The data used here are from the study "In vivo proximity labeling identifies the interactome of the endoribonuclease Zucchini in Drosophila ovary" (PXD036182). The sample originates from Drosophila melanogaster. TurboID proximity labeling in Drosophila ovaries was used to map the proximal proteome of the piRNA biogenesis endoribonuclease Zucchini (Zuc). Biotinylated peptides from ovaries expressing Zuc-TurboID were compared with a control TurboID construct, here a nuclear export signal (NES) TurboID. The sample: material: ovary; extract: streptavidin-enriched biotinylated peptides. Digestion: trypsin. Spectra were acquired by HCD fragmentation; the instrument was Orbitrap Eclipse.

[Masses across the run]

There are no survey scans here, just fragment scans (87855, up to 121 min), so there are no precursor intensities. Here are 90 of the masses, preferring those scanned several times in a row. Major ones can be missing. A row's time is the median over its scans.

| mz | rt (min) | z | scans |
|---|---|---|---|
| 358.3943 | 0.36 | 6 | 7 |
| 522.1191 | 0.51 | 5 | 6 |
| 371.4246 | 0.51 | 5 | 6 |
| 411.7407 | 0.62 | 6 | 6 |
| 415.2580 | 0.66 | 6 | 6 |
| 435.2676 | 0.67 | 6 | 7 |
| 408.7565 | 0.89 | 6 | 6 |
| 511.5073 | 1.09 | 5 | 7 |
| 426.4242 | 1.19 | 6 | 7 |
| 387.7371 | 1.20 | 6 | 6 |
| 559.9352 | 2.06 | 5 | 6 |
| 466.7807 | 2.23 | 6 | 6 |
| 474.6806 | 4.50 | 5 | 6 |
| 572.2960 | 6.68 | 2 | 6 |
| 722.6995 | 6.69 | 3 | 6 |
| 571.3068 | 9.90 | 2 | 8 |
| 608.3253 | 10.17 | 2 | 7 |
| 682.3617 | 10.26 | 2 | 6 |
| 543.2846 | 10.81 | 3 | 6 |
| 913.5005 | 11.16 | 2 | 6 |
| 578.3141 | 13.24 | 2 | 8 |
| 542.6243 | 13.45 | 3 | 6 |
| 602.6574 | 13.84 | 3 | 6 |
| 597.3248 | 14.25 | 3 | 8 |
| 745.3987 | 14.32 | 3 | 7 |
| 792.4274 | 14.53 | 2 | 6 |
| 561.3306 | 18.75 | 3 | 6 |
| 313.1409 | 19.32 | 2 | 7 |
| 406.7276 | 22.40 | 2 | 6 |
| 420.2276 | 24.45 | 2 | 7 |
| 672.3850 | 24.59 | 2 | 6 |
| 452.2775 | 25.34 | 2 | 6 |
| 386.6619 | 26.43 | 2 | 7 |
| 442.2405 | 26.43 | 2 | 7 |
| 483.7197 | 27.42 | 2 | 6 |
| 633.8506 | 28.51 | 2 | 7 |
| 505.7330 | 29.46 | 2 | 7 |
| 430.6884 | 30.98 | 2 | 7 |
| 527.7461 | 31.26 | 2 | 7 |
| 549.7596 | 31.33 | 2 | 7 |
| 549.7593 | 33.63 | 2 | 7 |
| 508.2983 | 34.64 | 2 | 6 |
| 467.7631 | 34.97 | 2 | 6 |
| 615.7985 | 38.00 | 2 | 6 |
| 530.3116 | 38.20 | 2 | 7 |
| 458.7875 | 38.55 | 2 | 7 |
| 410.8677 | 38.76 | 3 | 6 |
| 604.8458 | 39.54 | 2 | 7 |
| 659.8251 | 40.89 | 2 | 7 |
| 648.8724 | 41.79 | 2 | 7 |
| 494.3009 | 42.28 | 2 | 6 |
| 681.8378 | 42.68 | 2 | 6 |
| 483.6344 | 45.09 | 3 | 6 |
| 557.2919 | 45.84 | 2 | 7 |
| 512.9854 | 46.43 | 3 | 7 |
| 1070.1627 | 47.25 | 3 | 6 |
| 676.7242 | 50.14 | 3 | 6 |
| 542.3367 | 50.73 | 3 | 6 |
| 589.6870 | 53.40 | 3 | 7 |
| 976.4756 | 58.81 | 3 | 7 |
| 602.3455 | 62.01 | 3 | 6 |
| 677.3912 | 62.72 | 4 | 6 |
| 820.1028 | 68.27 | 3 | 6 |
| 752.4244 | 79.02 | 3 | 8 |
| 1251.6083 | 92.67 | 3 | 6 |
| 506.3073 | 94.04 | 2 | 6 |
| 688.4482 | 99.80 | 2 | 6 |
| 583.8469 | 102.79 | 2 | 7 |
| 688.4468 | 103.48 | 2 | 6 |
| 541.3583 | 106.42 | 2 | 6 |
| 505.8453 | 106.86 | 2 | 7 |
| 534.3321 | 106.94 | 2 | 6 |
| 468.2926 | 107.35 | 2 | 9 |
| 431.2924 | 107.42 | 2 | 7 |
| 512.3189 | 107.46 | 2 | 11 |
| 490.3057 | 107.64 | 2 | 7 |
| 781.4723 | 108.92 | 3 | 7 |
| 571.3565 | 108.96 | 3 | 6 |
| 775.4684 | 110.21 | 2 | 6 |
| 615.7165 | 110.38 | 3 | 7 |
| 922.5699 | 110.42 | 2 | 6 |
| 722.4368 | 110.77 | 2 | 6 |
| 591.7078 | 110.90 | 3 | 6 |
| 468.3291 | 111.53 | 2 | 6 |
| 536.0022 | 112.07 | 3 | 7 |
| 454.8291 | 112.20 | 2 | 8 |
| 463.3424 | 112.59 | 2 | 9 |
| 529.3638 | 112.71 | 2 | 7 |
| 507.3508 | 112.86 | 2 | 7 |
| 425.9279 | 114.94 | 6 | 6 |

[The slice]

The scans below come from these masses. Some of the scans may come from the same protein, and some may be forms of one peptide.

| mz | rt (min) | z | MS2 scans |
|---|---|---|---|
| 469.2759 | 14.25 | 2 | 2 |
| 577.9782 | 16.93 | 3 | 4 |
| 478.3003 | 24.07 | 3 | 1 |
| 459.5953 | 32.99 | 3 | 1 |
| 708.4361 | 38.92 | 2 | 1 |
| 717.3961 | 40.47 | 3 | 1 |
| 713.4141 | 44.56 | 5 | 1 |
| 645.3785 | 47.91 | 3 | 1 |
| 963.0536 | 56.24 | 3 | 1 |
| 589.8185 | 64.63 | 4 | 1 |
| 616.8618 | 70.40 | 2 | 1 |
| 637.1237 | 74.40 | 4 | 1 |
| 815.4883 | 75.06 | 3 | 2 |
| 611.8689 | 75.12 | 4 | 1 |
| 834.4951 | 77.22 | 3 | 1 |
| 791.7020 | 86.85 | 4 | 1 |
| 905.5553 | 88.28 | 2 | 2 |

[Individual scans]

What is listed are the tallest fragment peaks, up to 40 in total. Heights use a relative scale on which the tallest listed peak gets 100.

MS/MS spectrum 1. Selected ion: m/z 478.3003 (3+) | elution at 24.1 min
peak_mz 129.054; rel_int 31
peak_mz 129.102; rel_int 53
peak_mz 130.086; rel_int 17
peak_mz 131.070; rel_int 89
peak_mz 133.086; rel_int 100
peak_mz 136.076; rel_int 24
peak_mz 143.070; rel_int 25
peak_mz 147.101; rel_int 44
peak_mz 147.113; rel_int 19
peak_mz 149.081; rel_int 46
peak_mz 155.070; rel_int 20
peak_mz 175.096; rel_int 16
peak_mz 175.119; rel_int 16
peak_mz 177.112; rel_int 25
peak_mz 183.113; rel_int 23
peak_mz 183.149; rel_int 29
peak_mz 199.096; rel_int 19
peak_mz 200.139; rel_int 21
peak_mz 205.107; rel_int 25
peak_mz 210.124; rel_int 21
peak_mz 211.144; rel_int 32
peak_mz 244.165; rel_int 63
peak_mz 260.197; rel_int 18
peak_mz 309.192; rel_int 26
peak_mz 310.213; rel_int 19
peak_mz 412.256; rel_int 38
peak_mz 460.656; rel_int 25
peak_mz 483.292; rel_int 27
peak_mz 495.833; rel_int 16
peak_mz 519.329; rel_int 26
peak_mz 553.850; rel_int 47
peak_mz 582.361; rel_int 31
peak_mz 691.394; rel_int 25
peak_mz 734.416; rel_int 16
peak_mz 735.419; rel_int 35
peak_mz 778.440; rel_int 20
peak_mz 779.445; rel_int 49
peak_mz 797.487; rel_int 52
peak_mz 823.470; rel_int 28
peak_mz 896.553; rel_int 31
Candidates, best first:
- QVVPLVSKVAPAPK, 99%
Peaks accounted for: y(1)-H2O 129.102; y(1)-NH3 130.086; y(1) 147.113; a(2) 200.139; b(2)-H2O 210.124; y(2) 244.165; b(3)-H2O 309.192; internal VPL 310.213; y(4) 412.256; y(5) 483.292; b(5)-H2O 519.329; y(11)++ 553.850; y(6) 582.361; y(8) 797.487; y(9) 896.553

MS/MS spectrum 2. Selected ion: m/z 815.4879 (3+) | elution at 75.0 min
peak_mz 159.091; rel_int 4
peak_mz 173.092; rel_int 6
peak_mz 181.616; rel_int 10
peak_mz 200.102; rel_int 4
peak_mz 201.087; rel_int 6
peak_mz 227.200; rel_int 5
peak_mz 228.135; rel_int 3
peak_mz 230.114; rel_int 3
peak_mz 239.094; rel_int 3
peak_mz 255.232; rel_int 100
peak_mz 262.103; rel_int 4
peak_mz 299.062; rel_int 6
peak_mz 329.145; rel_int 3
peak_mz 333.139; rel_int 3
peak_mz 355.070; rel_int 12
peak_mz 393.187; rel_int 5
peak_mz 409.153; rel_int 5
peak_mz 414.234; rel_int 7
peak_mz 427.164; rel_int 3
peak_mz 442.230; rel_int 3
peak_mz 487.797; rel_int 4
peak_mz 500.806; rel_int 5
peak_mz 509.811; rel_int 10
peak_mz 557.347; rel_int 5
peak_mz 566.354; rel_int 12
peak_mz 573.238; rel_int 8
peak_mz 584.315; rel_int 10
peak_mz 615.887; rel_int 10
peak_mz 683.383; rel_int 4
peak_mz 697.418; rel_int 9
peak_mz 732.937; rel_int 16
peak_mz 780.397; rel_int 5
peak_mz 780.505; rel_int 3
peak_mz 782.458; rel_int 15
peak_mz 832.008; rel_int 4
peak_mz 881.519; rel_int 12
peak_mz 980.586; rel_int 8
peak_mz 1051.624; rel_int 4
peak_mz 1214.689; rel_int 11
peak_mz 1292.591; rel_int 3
Candidates, best first:
- AVGIARIVHTLVYAVVVVPQPSR, 99%
Peaks accounted for: b(3) 228.135; b(10)-H2O++ 500.806; b(10)++ 509.811; b(11)-H2O++ 557.347; b(11)++ 566.354; y(5) 584.315; b(12)++ 615.887; y(6) 683.383; b(13)++ 697.418; b(14)++ 732.937; b(8) 780.505; y(7) 782.458; b(16)++ 832.008; y(8) 881.519; y(9) 980.586; y(10) 1051.624; y(11) 1214.689

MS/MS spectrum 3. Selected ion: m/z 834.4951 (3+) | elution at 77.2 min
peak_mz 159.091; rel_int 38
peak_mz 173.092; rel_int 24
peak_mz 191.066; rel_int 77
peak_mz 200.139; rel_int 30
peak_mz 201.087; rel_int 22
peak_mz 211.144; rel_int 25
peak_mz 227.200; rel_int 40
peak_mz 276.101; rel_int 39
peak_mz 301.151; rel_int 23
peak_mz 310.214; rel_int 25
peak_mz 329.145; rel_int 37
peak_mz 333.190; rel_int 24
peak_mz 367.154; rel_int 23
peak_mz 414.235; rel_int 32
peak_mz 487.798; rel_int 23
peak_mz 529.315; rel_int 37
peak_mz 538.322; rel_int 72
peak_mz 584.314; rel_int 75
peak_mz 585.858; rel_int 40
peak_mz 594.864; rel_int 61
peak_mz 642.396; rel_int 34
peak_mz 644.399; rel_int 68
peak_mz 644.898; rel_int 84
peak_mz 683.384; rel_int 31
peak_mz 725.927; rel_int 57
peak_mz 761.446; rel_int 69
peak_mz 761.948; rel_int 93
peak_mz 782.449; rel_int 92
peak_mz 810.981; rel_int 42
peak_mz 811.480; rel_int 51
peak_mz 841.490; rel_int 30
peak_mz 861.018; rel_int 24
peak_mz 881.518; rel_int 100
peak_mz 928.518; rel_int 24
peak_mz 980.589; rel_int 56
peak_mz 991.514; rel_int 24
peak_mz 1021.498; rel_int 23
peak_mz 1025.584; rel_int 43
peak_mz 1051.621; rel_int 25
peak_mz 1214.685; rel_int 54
Candidates, best first:
- AVGIARIVH[+57.0215]TLVYAVVVVPQPSR, 15%
- [+57.0215]-AVGIARIVHTLVYAVVVVPQPSR, 15%
Peaks accounted for (top candidate): a(3) 200.139; y(6)-H2O++ 333.190; b(9)++ 487.798; b(10)-H2O++ 529.315; b(10)++ 538.322; y(5) 584.314; b(11)-H2O++ 585.858; b(11)++ 594.864; b(12)++ 644.399; b(12)++ 13C 644.898; y(6) 683.384; b(13)++ 725.927; b(14)++ 761.446; b(14)++ 13C 761.948; y(7) 782.449; b(15)++ 810.981; b(15)++ 13C 811.480; y(8) 881.518; y(9) 980.589; y(10) 1051.621; y(11) 1214.685

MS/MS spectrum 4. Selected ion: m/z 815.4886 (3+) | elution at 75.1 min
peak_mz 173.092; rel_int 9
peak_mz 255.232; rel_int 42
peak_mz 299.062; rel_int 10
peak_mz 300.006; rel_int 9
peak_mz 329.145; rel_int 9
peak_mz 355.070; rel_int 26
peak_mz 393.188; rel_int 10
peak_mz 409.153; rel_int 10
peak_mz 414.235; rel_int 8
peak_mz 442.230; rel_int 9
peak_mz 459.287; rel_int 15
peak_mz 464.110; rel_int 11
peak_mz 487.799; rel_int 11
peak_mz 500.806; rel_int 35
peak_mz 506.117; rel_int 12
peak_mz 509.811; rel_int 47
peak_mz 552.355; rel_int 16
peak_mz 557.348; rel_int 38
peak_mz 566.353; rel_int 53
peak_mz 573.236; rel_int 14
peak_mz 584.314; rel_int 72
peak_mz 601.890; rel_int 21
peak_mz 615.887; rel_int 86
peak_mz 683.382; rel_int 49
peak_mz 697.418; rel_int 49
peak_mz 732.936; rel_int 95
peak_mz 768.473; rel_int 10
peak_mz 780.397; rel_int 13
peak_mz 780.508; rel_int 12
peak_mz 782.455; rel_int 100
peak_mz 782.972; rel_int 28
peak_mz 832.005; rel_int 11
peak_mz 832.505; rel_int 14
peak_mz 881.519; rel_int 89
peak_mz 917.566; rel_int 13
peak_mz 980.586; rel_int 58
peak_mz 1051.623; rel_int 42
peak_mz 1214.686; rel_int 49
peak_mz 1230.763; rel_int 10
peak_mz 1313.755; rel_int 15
The same precursor as scan 2 and at about the same time. Recurring here: scan 2's b(16)++, y(5), y(6), y(7), y(8), y(9), y(10) and y(11).
Candidates, best first:
- AVGIARIVHTLVYAVVVVPQPSR, 99%
Peaks accounted for: b(9)++ 459.287; b(10)-H2O++ 500.806; b(10)++ 509.811; b(11)-H2O++ 557.348; b(11)++ 566.353; y(5) 584.314; b(12)++ 615.887; y(6) 683.382; b(13)++ 697.418; b(14)++ 732.936; b(8) 780.508; y(7) 782.455; b(16)++ 832.005; b(16)++ 13C 832.505; y(8) 881.519; b(9) 917.566; y(9) 980.586; y(10) 1051.623; y(11) 1214.686; b(12) 1230.763; y(12) 1313.755

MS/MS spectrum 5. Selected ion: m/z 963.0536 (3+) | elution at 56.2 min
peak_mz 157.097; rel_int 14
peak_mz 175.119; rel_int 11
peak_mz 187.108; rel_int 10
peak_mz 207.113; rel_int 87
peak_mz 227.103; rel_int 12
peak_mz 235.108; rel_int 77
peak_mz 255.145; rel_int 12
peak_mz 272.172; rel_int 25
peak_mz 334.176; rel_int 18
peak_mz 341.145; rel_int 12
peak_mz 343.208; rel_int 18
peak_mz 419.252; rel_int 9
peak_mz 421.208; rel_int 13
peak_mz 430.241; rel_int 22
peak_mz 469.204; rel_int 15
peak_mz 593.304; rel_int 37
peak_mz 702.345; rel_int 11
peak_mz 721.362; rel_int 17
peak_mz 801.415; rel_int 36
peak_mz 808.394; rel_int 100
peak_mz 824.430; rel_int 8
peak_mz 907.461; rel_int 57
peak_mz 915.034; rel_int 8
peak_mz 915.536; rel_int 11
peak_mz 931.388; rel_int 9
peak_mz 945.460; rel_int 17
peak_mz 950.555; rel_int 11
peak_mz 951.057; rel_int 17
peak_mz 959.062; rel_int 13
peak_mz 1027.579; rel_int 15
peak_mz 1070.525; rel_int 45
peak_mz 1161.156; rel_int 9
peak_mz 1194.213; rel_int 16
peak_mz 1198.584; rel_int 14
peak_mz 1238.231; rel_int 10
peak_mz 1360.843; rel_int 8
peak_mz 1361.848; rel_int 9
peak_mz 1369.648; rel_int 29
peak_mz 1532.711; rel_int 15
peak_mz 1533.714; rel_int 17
Candidates, best first: no reliable match

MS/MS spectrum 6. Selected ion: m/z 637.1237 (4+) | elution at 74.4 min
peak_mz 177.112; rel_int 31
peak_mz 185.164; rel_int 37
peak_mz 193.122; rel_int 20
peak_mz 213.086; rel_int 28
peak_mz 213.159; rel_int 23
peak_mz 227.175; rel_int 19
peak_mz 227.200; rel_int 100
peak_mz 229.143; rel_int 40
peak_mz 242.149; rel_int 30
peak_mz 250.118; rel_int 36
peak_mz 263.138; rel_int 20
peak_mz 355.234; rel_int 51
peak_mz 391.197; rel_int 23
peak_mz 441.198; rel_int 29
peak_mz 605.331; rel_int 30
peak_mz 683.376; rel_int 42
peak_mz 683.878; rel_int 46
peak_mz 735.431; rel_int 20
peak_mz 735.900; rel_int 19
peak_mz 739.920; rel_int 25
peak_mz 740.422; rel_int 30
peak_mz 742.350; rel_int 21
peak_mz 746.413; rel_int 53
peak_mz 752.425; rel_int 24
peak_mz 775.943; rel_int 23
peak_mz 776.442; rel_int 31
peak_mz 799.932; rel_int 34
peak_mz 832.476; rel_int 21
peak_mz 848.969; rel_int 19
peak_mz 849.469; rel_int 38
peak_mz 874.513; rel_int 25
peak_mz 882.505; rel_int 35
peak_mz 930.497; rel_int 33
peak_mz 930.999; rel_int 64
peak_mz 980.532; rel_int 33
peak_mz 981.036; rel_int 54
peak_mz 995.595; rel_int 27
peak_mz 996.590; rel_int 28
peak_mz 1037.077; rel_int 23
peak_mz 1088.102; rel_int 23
Candidates, best first:
- VLTAAGGLSLLALGVYTAKGATGVVSR, 90%
Peaks accounted for: a(2) 185.164; b(2) 213.159; internal ALG 242.149; internal LALG 355.234; y(12)++ 605.331; y(14)++ 683.376; y(14)++ 13C 683.878; y(15)++ 739.920; y(15)++ 13C 740.422; y(8) 746.413; b(9)-H2O 752.425; y(9) 874.513; y(22)-NH3++ 1037.077

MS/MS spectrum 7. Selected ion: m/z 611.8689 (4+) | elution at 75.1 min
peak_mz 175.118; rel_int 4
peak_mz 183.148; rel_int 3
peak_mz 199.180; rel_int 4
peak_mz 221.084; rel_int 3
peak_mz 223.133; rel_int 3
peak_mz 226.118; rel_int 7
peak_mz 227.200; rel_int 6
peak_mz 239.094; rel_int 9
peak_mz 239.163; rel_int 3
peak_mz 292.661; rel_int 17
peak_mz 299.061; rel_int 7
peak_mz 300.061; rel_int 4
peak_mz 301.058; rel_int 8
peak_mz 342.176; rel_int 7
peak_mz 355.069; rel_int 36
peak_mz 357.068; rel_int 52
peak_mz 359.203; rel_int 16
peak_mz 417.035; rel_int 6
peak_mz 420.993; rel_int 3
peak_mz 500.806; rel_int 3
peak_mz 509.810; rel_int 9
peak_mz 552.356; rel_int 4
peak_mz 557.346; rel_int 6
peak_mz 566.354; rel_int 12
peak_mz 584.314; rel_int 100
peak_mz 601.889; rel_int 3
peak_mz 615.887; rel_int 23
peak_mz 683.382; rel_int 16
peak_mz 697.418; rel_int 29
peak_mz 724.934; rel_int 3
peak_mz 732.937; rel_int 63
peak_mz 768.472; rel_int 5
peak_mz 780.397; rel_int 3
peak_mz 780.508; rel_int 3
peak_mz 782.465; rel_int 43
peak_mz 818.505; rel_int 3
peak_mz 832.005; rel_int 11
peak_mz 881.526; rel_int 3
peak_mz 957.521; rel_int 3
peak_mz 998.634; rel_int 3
Same neutral mass as scan 4, at another charge and at about the same time. Shared peaks include that scan's b(11)++, b(12)++, b(13)++, b(14)++, b(16)++, y(5), y(6) and y(8).
Candidates, best first:
- AVGIARIVHTLVYAVVVVPQPSR, 99%
Peaks accounted for: y(1) 175.118; internal PQ 226.118; y(5)++ 292.661; y(3)-NH3 342.176; y(3) 359.203; b(10)-H2O++ 500.806; b(10)++ 509.810; b(11)-H2O++ 557.346; b(11)++ 566.354; y(5) 584.314; b(12)++ 615.887; y(6) 683.382; b(13)++ 697.418; b(14)++ 732.937; b(8) 780.508; b(16)++ 832.005; y(8) 881.526

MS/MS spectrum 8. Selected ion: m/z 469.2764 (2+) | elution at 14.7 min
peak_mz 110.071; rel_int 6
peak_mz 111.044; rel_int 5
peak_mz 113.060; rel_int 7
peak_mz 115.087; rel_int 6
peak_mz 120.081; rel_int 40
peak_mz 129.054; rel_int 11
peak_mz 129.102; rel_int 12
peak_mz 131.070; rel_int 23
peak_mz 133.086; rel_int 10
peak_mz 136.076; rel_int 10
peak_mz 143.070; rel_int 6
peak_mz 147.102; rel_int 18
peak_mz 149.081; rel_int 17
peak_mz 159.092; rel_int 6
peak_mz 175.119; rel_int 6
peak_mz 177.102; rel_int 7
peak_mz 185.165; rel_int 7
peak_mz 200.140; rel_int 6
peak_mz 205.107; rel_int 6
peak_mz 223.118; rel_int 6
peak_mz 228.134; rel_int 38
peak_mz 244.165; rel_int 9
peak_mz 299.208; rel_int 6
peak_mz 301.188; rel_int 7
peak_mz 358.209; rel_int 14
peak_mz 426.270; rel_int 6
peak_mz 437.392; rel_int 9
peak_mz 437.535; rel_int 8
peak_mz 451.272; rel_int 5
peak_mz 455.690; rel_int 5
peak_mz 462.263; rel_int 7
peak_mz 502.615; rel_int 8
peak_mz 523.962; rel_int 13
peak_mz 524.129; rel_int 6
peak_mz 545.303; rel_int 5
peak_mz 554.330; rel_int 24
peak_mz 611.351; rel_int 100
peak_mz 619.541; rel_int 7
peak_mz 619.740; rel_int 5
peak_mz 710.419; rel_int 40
Candidates, best first:
- GGLVGPVGGPK, 99%
Peaks accounted for: y(1)-H2O 129.102; a(3) 200.140; b(3) 228.134; y(2) 244.165; y(3) 301.188; y(4) 358.209; y(6) 554.330; y(7) 611.351; y(8) 710.419

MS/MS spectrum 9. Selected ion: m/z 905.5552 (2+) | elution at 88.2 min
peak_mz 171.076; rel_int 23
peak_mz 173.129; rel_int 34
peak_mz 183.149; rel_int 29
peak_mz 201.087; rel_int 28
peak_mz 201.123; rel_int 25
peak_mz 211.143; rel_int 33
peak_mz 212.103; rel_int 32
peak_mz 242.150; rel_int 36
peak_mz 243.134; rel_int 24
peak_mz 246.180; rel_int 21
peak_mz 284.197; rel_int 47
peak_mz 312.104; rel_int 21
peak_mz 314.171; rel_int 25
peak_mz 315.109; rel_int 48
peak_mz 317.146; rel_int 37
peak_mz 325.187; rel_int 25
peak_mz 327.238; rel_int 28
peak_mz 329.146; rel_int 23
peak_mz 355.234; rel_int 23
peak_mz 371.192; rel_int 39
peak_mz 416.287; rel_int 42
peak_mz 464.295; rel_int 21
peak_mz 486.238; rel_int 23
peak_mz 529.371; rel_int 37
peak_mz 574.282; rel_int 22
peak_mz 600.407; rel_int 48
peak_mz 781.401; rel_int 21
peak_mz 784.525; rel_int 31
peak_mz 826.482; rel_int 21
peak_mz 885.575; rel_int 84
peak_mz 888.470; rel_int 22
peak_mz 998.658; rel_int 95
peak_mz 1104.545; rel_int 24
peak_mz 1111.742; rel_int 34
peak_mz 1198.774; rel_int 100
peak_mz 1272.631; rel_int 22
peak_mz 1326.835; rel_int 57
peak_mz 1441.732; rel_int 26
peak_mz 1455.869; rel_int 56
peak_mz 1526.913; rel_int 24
Candidates, best first:
- IGIAEQSLLTALAIGLVK, 99%
Peaks accounted for: internal SL-CO 173.129; internal AE 201.087; internal SL 201.123; internal GIA 242.150; y(2) 246.180; b(3) 284.197; internal IAE 314.171; a(4) 327.238; internal AEQ 329.146; b(4) 355.234; internal GIAE 371.192; y(4) 416.287; y(5) 529.371; y(6) 600.407; y(8) 784.525; y(9) 885.575; y(10) 998.658; y(11) 1111.742; y(12) 1198.774; y(13) 1326.835; y(14) 1455.869; y(15) 1526.913

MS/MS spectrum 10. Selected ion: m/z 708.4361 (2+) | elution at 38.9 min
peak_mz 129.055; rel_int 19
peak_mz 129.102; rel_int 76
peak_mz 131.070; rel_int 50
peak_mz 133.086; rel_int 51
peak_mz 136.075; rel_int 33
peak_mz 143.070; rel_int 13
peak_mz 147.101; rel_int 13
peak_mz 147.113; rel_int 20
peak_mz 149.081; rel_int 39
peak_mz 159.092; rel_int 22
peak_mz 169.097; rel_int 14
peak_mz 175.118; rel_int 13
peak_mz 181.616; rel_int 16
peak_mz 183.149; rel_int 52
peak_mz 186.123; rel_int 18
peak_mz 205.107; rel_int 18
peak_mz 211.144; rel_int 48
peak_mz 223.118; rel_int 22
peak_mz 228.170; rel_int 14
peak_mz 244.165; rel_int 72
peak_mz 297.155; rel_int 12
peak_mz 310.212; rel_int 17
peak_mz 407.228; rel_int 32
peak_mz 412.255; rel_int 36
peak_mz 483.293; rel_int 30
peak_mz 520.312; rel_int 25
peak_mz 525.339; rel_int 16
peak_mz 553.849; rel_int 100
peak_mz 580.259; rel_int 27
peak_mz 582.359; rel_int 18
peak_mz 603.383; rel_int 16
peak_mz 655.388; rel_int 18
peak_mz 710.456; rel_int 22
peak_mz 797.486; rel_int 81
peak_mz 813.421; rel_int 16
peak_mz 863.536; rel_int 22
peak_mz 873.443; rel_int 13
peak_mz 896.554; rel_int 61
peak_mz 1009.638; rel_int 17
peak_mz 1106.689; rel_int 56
Against scan 1, the neutral mass is about 17.02 Da lighter. Shared peaks include that scan's y(1), y(2), y(4), y(5), y(6), y(8), y(9) and y(11)++.
Candidates, best first:
- [-17.0265]-QVVPLVSKVAPAPK, 99%
Peaks accounted for: y(1)-H2O 129.102; y(1) 147.113; internal AP 169.097; internal PL-CO 183.149; internal PL 211.144; internal KV 228.170; y(2) 244.165; internal VPL 310.212; b(4) 407.228; y(4) 412.255; y(5) 483.293; b(5) 520.312; internal PLVSK 525.339; y(11)++ 553.849; y(6) 582.359; y(12)++ 603.383; y(7) 710.456; y(8) 797.486; y(9) 896.554; y(10) 1009.638; y(11) 1106.689

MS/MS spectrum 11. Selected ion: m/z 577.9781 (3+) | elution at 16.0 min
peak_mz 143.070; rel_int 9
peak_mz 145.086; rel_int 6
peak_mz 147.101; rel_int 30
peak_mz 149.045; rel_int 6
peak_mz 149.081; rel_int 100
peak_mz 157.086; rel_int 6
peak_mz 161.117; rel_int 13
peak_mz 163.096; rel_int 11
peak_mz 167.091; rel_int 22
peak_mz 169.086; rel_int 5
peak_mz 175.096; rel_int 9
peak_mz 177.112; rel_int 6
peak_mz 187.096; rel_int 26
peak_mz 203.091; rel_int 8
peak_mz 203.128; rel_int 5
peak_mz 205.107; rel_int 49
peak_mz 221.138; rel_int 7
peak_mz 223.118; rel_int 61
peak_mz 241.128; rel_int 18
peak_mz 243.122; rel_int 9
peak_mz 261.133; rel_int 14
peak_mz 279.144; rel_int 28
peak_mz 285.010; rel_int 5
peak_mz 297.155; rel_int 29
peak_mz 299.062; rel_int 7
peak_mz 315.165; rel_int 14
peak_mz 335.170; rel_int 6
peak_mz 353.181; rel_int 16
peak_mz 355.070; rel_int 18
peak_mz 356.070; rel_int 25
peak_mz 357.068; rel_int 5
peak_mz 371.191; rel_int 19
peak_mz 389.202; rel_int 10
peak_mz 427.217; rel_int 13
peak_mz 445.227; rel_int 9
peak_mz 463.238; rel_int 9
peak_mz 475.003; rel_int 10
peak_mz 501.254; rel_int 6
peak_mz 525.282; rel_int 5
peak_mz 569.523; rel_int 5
Candidates, best first: no confident match

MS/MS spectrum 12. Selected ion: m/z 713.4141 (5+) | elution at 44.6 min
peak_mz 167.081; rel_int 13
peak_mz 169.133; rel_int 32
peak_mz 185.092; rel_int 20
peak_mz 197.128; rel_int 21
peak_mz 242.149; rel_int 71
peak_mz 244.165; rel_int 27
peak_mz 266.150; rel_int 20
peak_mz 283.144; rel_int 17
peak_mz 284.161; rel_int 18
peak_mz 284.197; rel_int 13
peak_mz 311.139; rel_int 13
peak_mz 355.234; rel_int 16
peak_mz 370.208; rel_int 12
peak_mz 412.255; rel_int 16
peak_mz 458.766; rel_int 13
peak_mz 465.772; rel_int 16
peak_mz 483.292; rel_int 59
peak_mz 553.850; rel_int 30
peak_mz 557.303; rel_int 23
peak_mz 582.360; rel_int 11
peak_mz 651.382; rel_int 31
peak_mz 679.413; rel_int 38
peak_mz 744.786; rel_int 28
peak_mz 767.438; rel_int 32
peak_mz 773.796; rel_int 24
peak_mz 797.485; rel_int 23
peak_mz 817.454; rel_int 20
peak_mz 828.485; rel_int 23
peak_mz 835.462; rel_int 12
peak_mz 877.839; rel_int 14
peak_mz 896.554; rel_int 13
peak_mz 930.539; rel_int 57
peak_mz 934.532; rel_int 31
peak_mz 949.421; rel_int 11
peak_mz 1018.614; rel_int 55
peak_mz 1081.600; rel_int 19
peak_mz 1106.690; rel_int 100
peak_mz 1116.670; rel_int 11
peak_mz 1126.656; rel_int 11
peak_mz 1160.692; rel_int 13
Relative to scan 1, this peptide measures about 2130.16 Da heavier. Recurring here: scan 1's y(2), y(4), y(6), y(8), y(9) and y(11)++.
Candidates, best first:
- IQLQPAPSVFYSPVPSYKKQVVPLVSKVAPAPK, 99%
Peaks accounted for: internal PS-H2O 167.081; internal PV-CO 169.133; internal PS 185.092; internal PV 197.128; b(2) 242.149; y(2) 244.165; internal PAP 266.150; internal FY-CO 283.144; internal PSV 284.161; internal FY 311.139; b(3) 355.234; internal QLQ 370.208; y(4) 412.255; b(4) 483.292; y(11)++ 553.850; y(6) 582.360; b(6) 651.382; y(19)+++ 679.413; y(21)+++ 744.786; y(22)+++ 773.796; y(8) 797.485; b(8)-H2O 817.454; b(8) 835.462; y(9) 896.554; b(9) 934.532; y(19)++ 1018.614; b(10) 1081.600; y(11) 1106.690; y(21)++ 1116.670

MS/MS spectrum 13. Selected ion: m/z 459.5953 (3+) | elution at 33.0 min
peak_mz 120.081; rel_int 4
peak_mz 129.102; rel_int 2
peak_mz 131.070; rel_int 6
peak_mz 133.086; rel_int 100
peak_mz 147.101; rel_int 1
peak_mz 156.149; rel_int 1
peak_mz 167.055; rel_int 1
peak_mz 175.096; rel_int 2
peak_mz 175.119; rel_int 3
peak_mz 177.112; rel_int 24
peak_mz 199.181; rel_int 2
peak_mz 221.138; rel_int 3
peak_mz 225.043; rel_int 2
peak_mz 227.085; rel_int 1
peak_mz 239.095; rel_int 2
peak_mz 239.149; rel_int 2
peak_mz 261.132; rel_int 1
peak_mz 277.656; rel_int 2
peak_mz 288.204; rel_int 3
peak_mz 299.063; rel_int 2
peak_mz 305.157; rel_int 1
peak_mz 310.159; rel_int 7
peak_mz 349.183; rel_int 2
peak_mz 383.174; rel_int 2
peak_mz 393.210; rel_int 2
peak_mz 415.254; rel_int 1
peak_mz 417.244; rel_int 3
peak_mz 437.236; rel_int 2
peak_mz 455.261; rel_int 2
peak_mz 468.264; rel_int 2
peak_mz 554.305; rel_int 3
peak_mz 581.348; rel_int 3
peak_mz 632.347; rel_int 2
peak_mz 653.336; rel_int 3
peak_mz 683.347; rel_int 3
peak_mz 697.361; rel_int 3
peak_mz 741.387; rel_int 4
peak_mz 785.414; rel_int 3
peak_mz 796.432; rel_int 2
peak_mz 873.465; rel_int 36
Candidates, best first:
- LK[+226.0776]LLEHELR, 40%
Peaks accounted for: y(1) 175.119; y(4)++ 277.656; y(2) 288.204; y(3) 417.244; y(7)++ 455.261; b(2) 468.264; y(4) 554.305; b(3) 581.348; y(8)++ 632.347; y(5) 683.347; y(6) 796.432

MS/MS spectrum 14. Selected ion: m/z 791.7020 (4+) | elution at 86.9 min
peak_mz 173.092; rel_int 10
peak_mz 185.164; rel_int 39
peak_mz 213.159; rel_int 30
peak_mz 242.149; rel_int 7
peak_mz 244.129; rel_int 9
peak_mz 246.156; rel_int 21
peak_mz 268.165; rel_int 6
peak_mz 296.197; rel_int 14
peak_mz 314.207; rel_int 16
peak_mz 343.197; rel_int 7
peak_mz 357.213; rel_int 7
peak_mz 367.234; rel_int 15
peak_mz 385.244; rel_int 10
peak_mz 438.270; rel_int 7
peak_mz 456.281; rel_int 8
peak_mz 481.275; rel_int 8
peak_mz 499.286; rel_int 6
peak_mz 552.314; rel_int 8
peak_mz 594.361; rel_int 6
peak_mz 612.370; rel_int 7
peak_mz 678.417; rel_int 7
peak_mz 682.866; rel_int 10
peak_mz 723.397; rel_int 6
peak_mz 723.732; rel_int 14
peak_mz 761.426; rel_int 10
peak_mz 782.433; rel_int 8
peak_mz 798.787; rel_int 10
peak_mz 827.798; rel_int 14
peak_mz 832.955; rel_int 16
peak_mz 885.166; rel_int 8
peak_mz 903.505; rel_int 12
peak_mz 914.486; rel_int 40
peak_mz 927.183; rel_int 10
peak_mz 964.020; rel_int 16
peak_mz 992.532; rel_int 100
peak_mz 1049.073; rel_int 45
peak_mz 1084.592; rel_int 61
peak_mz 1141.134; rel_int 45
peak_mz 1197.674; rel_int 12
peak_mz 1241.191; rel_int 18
Compared with scan 6, this peptide measures about 618.31 Da heavier. The peaks in common include that scan's b(2). Shifted by that mass, divided by the ion's charge: scan 6's y(12)++ to 914.486 (y(17)++ here), y(14)++ to 992.532 (y(19)++ here), y(15)++ to 1049.073 (y(20)++ here).
Candidates, best first:
- VLTAAGGLSLLALGVYTAKGATGVVSRYVEAR, 99%
Peaks accounted for: internal TA 173.092; a(2) 185.164; b(2) 213.159; internal ALG 242.149; internal TAA 244.129; y(2) 246.156; b(3)-H2O 296.197; b(3) 314.207; internal GVVS 343.197; internal LTAA 357.213; b(4)-H2O 367.234; b(4) 385.244; b(5)-H2O 438.270; b(5) 456.281; b(7)-H2O 552.314; y(13)++ 682.866; y(21)+++ 723.397; y(21)+++ 13C 723.732; y(15)++ 782.433; y(23)+++ 798.787; y(24)+++ 827.798; y(16)++ 832.955; y(27)+++ 903.505; y(17)++ 914.486; y(28)+++ 927.183; y(18)++ 964.020; y(19)++ 992.532; y(20)++ 1049.073; y(21)++ 1084.592; y(22)++ 1141.134; y(23)++ 1197.674; y(24)++ 1241.191

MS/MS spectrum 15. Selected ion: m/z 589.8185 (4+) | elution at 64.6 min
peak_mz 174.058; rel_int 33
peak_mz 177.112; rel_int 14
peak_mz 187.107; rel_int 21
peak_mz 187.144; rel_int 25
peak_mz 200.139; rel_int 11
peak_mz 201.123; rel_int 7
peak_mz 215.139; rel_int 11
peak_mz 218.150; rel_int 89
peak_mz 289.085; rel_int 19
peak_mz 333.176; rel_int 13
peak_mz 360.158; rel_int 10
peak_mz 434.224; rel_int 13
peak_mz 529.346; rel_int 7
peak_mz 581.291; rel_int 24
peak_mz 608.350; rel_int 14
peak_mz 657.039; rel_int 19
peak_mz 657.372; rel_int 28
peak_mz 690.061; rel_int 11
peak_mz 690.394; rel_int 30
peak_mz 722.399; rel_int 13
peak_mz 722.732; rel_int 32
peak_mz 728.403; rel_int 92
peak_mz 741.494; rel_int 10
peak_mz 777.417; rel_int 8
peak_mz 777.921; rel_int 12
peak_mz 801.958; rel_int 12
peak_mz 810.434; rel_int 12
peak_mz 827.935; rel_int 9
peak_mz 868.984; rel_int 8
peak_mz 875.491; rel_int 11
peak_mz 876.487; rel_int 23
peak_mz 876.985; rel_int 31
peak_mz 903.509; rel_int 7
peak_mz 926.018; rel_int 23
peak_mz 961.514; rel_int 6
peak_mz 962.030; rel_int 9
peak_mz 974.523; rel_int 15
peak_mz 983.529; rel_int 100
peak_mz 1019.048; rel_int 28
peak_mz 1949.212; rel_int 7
Candidates, best first:
- [+42.0106]-MDVFLMIRRQKTTIFTDAK, 90%
Peaks accounted for: b(1) 174.058; y(2)-H2O 200.139; y(2)-NH3 201.123; y(2) 218.150; b(2) 289.085; y(3) 333.176; a(3) 360.158; y(4) 434.224; y(5) 581.291; y(16)+++ 657.039; y(16)+++ 13C 657.372; y(17)+++ 690.061; y(18)+++ 728.403; y(7)-H2O 777.417

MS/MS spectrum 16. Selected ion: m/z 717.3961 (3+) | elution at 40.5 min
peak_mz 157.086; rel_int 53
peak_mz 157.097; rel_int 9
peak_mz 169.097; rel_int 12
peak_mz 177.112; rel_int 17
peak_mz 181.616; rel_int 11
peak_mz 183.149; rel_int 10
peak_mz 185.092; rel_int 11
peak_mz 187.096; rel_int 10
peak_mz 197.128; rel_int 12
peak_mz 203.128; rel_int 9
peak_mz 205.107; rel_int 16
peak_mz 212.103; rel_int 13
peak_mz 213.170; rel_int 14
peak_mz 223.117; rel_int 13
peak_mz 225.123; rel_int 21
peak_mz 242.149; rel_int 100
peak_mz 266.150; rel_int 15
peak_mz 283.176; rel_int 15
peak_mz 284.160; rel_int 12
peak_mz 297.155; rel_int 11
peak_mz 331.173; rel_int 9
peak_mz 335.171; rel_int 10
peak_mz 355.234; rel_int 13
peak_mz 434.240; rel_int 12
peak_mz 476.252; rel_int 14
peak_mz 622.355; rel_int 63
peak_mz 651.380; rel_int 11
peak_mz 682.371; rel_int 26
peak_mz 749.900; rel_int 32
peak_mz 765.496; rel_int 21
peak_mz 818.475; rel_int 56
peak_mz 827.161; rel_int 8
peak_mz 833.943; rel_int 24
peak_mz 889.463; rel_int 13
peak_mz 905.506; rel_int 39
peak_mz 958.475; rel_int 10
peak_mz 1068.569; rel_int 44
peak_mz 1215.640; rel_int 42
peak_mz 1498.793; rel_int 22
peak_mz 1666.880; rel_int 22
Candidates, best first:
- IQLQPAPSVFYSPVPSYKK selected as M+1, 99%
Peaks accounted for: internal PS-CO 157.097; internal PA 169.097; internal PS 185.092; internal PV 197.128; b(2)-NH3 225.123; b(2) 242.149; internal PAP 266.150; internal PSV 284.160; internal QPA 297.155; b(3) 355.234; internal PSYK 476.252; y(5) 622.355; b(6) 651.380; y(13)++ 749.900; y(7) 818.475; y(15)++ 833.943; y(16)-NH3++ 889.463; y(8) 905.506; y(9) 1068.569; y(10) 1215.640; y(13) 1498.793; y(15) 1666.880

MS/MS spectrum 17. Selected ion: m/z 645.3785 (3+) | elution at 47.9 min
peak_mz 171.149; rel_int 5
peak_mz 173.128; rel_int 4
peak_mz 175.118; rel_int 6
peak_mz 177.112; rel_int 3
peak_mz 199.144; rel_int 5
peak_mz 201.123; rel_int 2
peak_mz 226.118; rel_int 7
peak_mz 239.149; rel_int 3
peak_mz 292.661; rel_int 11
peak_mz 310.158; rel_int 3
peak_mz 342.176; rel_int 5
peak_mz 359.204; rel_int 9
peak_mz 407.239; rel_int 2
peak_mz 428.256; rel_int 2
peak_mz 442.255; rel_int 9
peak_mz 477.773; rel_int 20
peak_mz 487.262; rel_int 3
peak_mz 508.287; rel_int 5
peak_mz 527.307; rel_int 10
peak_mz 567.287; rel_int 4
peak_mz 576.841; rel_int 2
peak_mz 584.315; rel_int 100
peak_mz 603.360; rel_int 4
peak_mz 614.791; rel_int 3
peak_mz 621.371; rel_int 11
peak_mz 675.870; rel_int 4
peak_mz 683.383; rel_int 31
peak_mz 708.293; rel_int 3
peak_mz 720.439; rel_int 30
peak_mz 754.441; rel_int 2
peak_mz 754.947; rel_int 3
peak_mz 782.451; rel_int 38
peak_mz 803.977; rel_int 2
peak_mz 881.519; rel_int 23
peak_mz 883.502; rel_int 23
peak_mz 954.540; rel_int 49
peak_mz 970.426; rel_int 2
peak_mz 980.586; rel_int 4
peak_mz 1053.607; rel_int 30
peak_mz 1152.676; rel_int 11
Candidates, best first:
- IVH[+57.0215]TLVYAVVVVPQPSR, 45%
- [+57.0215]-IVHTLVYAVVVVPQPSR, 20%
Peaks accounted for (top candidate): internal VV-CO 171.149; y(1) 175.118; internal VV 199.144; internal PQ 226.118; y(5)++ 292.661; y(3)-NH3 342.176; y(3) 359.204; b(3) 407.239; b(7)++ 442.255; b(8)++ 477.773; y(4) 487.262; b(4) 508.287; b(9)++ 527.307; y(5)-NH3 567.287; b(10)++ 576.841; y(5) 584.315; b(5)-H2O 603.360; b(5) 621.371; y(6) 683.383; b(6) 720.439; y(7) 782.451; y(8) 881.519; b(7) 883.502; b(8) 954.540; y(9) 980.586; b(9) 1053.607; b(10) 1152.676

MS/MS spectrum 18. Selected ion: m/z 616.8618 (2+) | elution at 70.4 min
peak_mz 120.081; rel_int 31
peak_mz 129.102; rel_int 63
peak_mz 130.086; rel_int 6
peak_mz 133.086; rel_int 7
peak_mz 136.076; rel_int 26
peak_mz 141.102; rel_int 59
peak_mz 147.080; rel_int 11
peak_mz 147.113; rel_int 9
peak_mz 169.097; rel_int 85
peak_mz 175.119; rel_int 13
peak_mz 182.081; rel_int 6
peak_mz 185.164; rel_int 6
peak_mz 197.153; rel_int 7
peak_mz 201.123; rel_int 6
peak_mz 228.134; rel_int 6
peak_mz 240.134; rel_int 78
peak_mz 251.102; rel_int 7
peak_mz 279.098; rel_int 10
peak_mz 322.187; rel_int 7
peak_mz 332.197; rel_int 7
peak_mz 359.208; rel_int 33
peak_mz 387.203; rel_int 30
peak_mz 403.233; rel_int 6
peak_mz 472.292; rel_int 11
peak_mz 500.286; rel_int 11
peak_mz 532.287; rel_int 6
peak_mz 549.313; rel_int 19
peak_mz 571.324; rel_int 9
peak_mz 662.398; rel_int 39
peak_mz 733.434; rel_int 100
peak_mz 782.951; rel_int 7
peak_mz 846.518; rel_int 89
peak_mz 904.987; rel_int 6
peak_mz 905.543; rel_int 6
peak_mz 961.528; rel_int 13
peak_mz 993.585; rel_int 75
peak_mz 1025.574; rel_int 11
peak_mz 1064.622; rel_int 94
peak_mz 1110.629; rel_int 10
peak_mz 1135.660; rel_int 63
Candidates, best first:
- PAAFLAINLFR, 99%
Peaks accounted for: imm(F) 120.081; a(2) 141.102; b(2) 169.097; y(1) 175.119; internal IN 228.134; b(3) 240.134; y(2) 322.187; internal AFL 332.197; a(4) 359.208; b(4) 387.203; internal AAFL 403.233; a(5) 472.292; b(5) 500.286; y(4)-NH3 532.287; y(4) 549.313; b(6) 571.324; y(5) 662.398; y(6) 733.434; y(7) 846.518; y(8) 993.585; y(9) 1064.622; y(10) 1135.660

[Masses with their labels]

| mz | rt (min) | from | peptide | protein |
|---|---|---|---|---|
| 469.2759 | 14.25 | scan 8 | GGLVGPVGGPK | IP19519p (B3DMQ9) |
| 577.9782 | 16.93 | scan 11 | unknown | - |
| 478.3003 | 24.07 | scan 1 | QVVPLVSKVAPAPK | IP19519p (B3DMQ9) |
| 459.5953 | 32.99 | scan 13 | LK[+226.0776]LLEHELR (only a guess) | bor, if the peptide is right |
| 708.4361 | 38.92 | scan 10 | [-17.0265]-QVVPLVSKVAPAPK | IP19519p (B3DMQ9) |
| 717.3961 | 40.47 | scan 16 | IQLQPAPSVFYSPVPSYKK selected as M+1 | IP19519p (B3DMQ9) |
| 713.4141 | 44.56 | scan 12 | IQLQPAPSVFYSPVPSYKKQVVPLVSKVAPAPK | IP19519p (B3DMQ9) |
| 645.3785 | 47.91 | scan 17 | IVH[+57.0215]TLVYAVVVVPQPSR (only a guess) | Mgstl-RA, if the peptide is right |
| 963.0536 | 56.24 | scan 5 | unknown | - |
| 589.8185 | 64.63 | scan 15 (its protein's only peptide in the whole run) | [+42.0106]-MDVFLMIRRQKTTIFTDAK | EloB (rests on one peptide) |
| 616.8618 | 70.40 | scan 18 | PAAFLAINLFR | Mgstl-RA |
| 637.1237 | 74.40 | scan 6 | VLTAAGGLSLLALGVYTAKGATGVVSR | bor |
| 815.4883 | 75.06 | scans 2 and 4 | AVGIARIVHTLVYAVVVVPQPSR | Mgstl-RA |
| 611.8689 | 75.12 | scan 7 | AVGIARIVHTLVYAVVVVPQPSR | Mgstl-RA |
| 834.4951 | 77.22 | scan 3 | AVGIARIVH[+57.0215]TLVYAVVVVPQPSR (only a guess) | Mgstl-RA, if the peptide is right |
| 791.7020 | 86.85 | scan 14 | VLTAAGGLSLLALGVYTAKGATGVVSRYVEAR | bor |
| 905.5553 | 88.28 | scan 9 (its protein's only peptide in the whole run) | IGIAEQSLLTALAIGLVK | DNAlig1 (rests on one peptide) |

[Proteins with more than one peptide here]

- Scans 1, 8, 10, 12 and 16: 4 peptides of IP19519p (CG13114-RB, B3DMQ9). These scans cover residues 154-164 and 231-263 of its 426 residues.
- Scans 2, 4, 7 and 18: 2 peptides of Microsomal glutathione S-transferase 1 (Mgstl-RA, E4NKK2). These scans cover residues 128-161 of its 185 residues. Scans 3 and 17 may belong here too.
- Scans 6 and 14: 2 peptides of ATPase family AAA domain-containing protein 3A homolog (bor, Q9VEX6). These scans cover residues 253-284 of its 604 residues. Scan 13 may belong here too.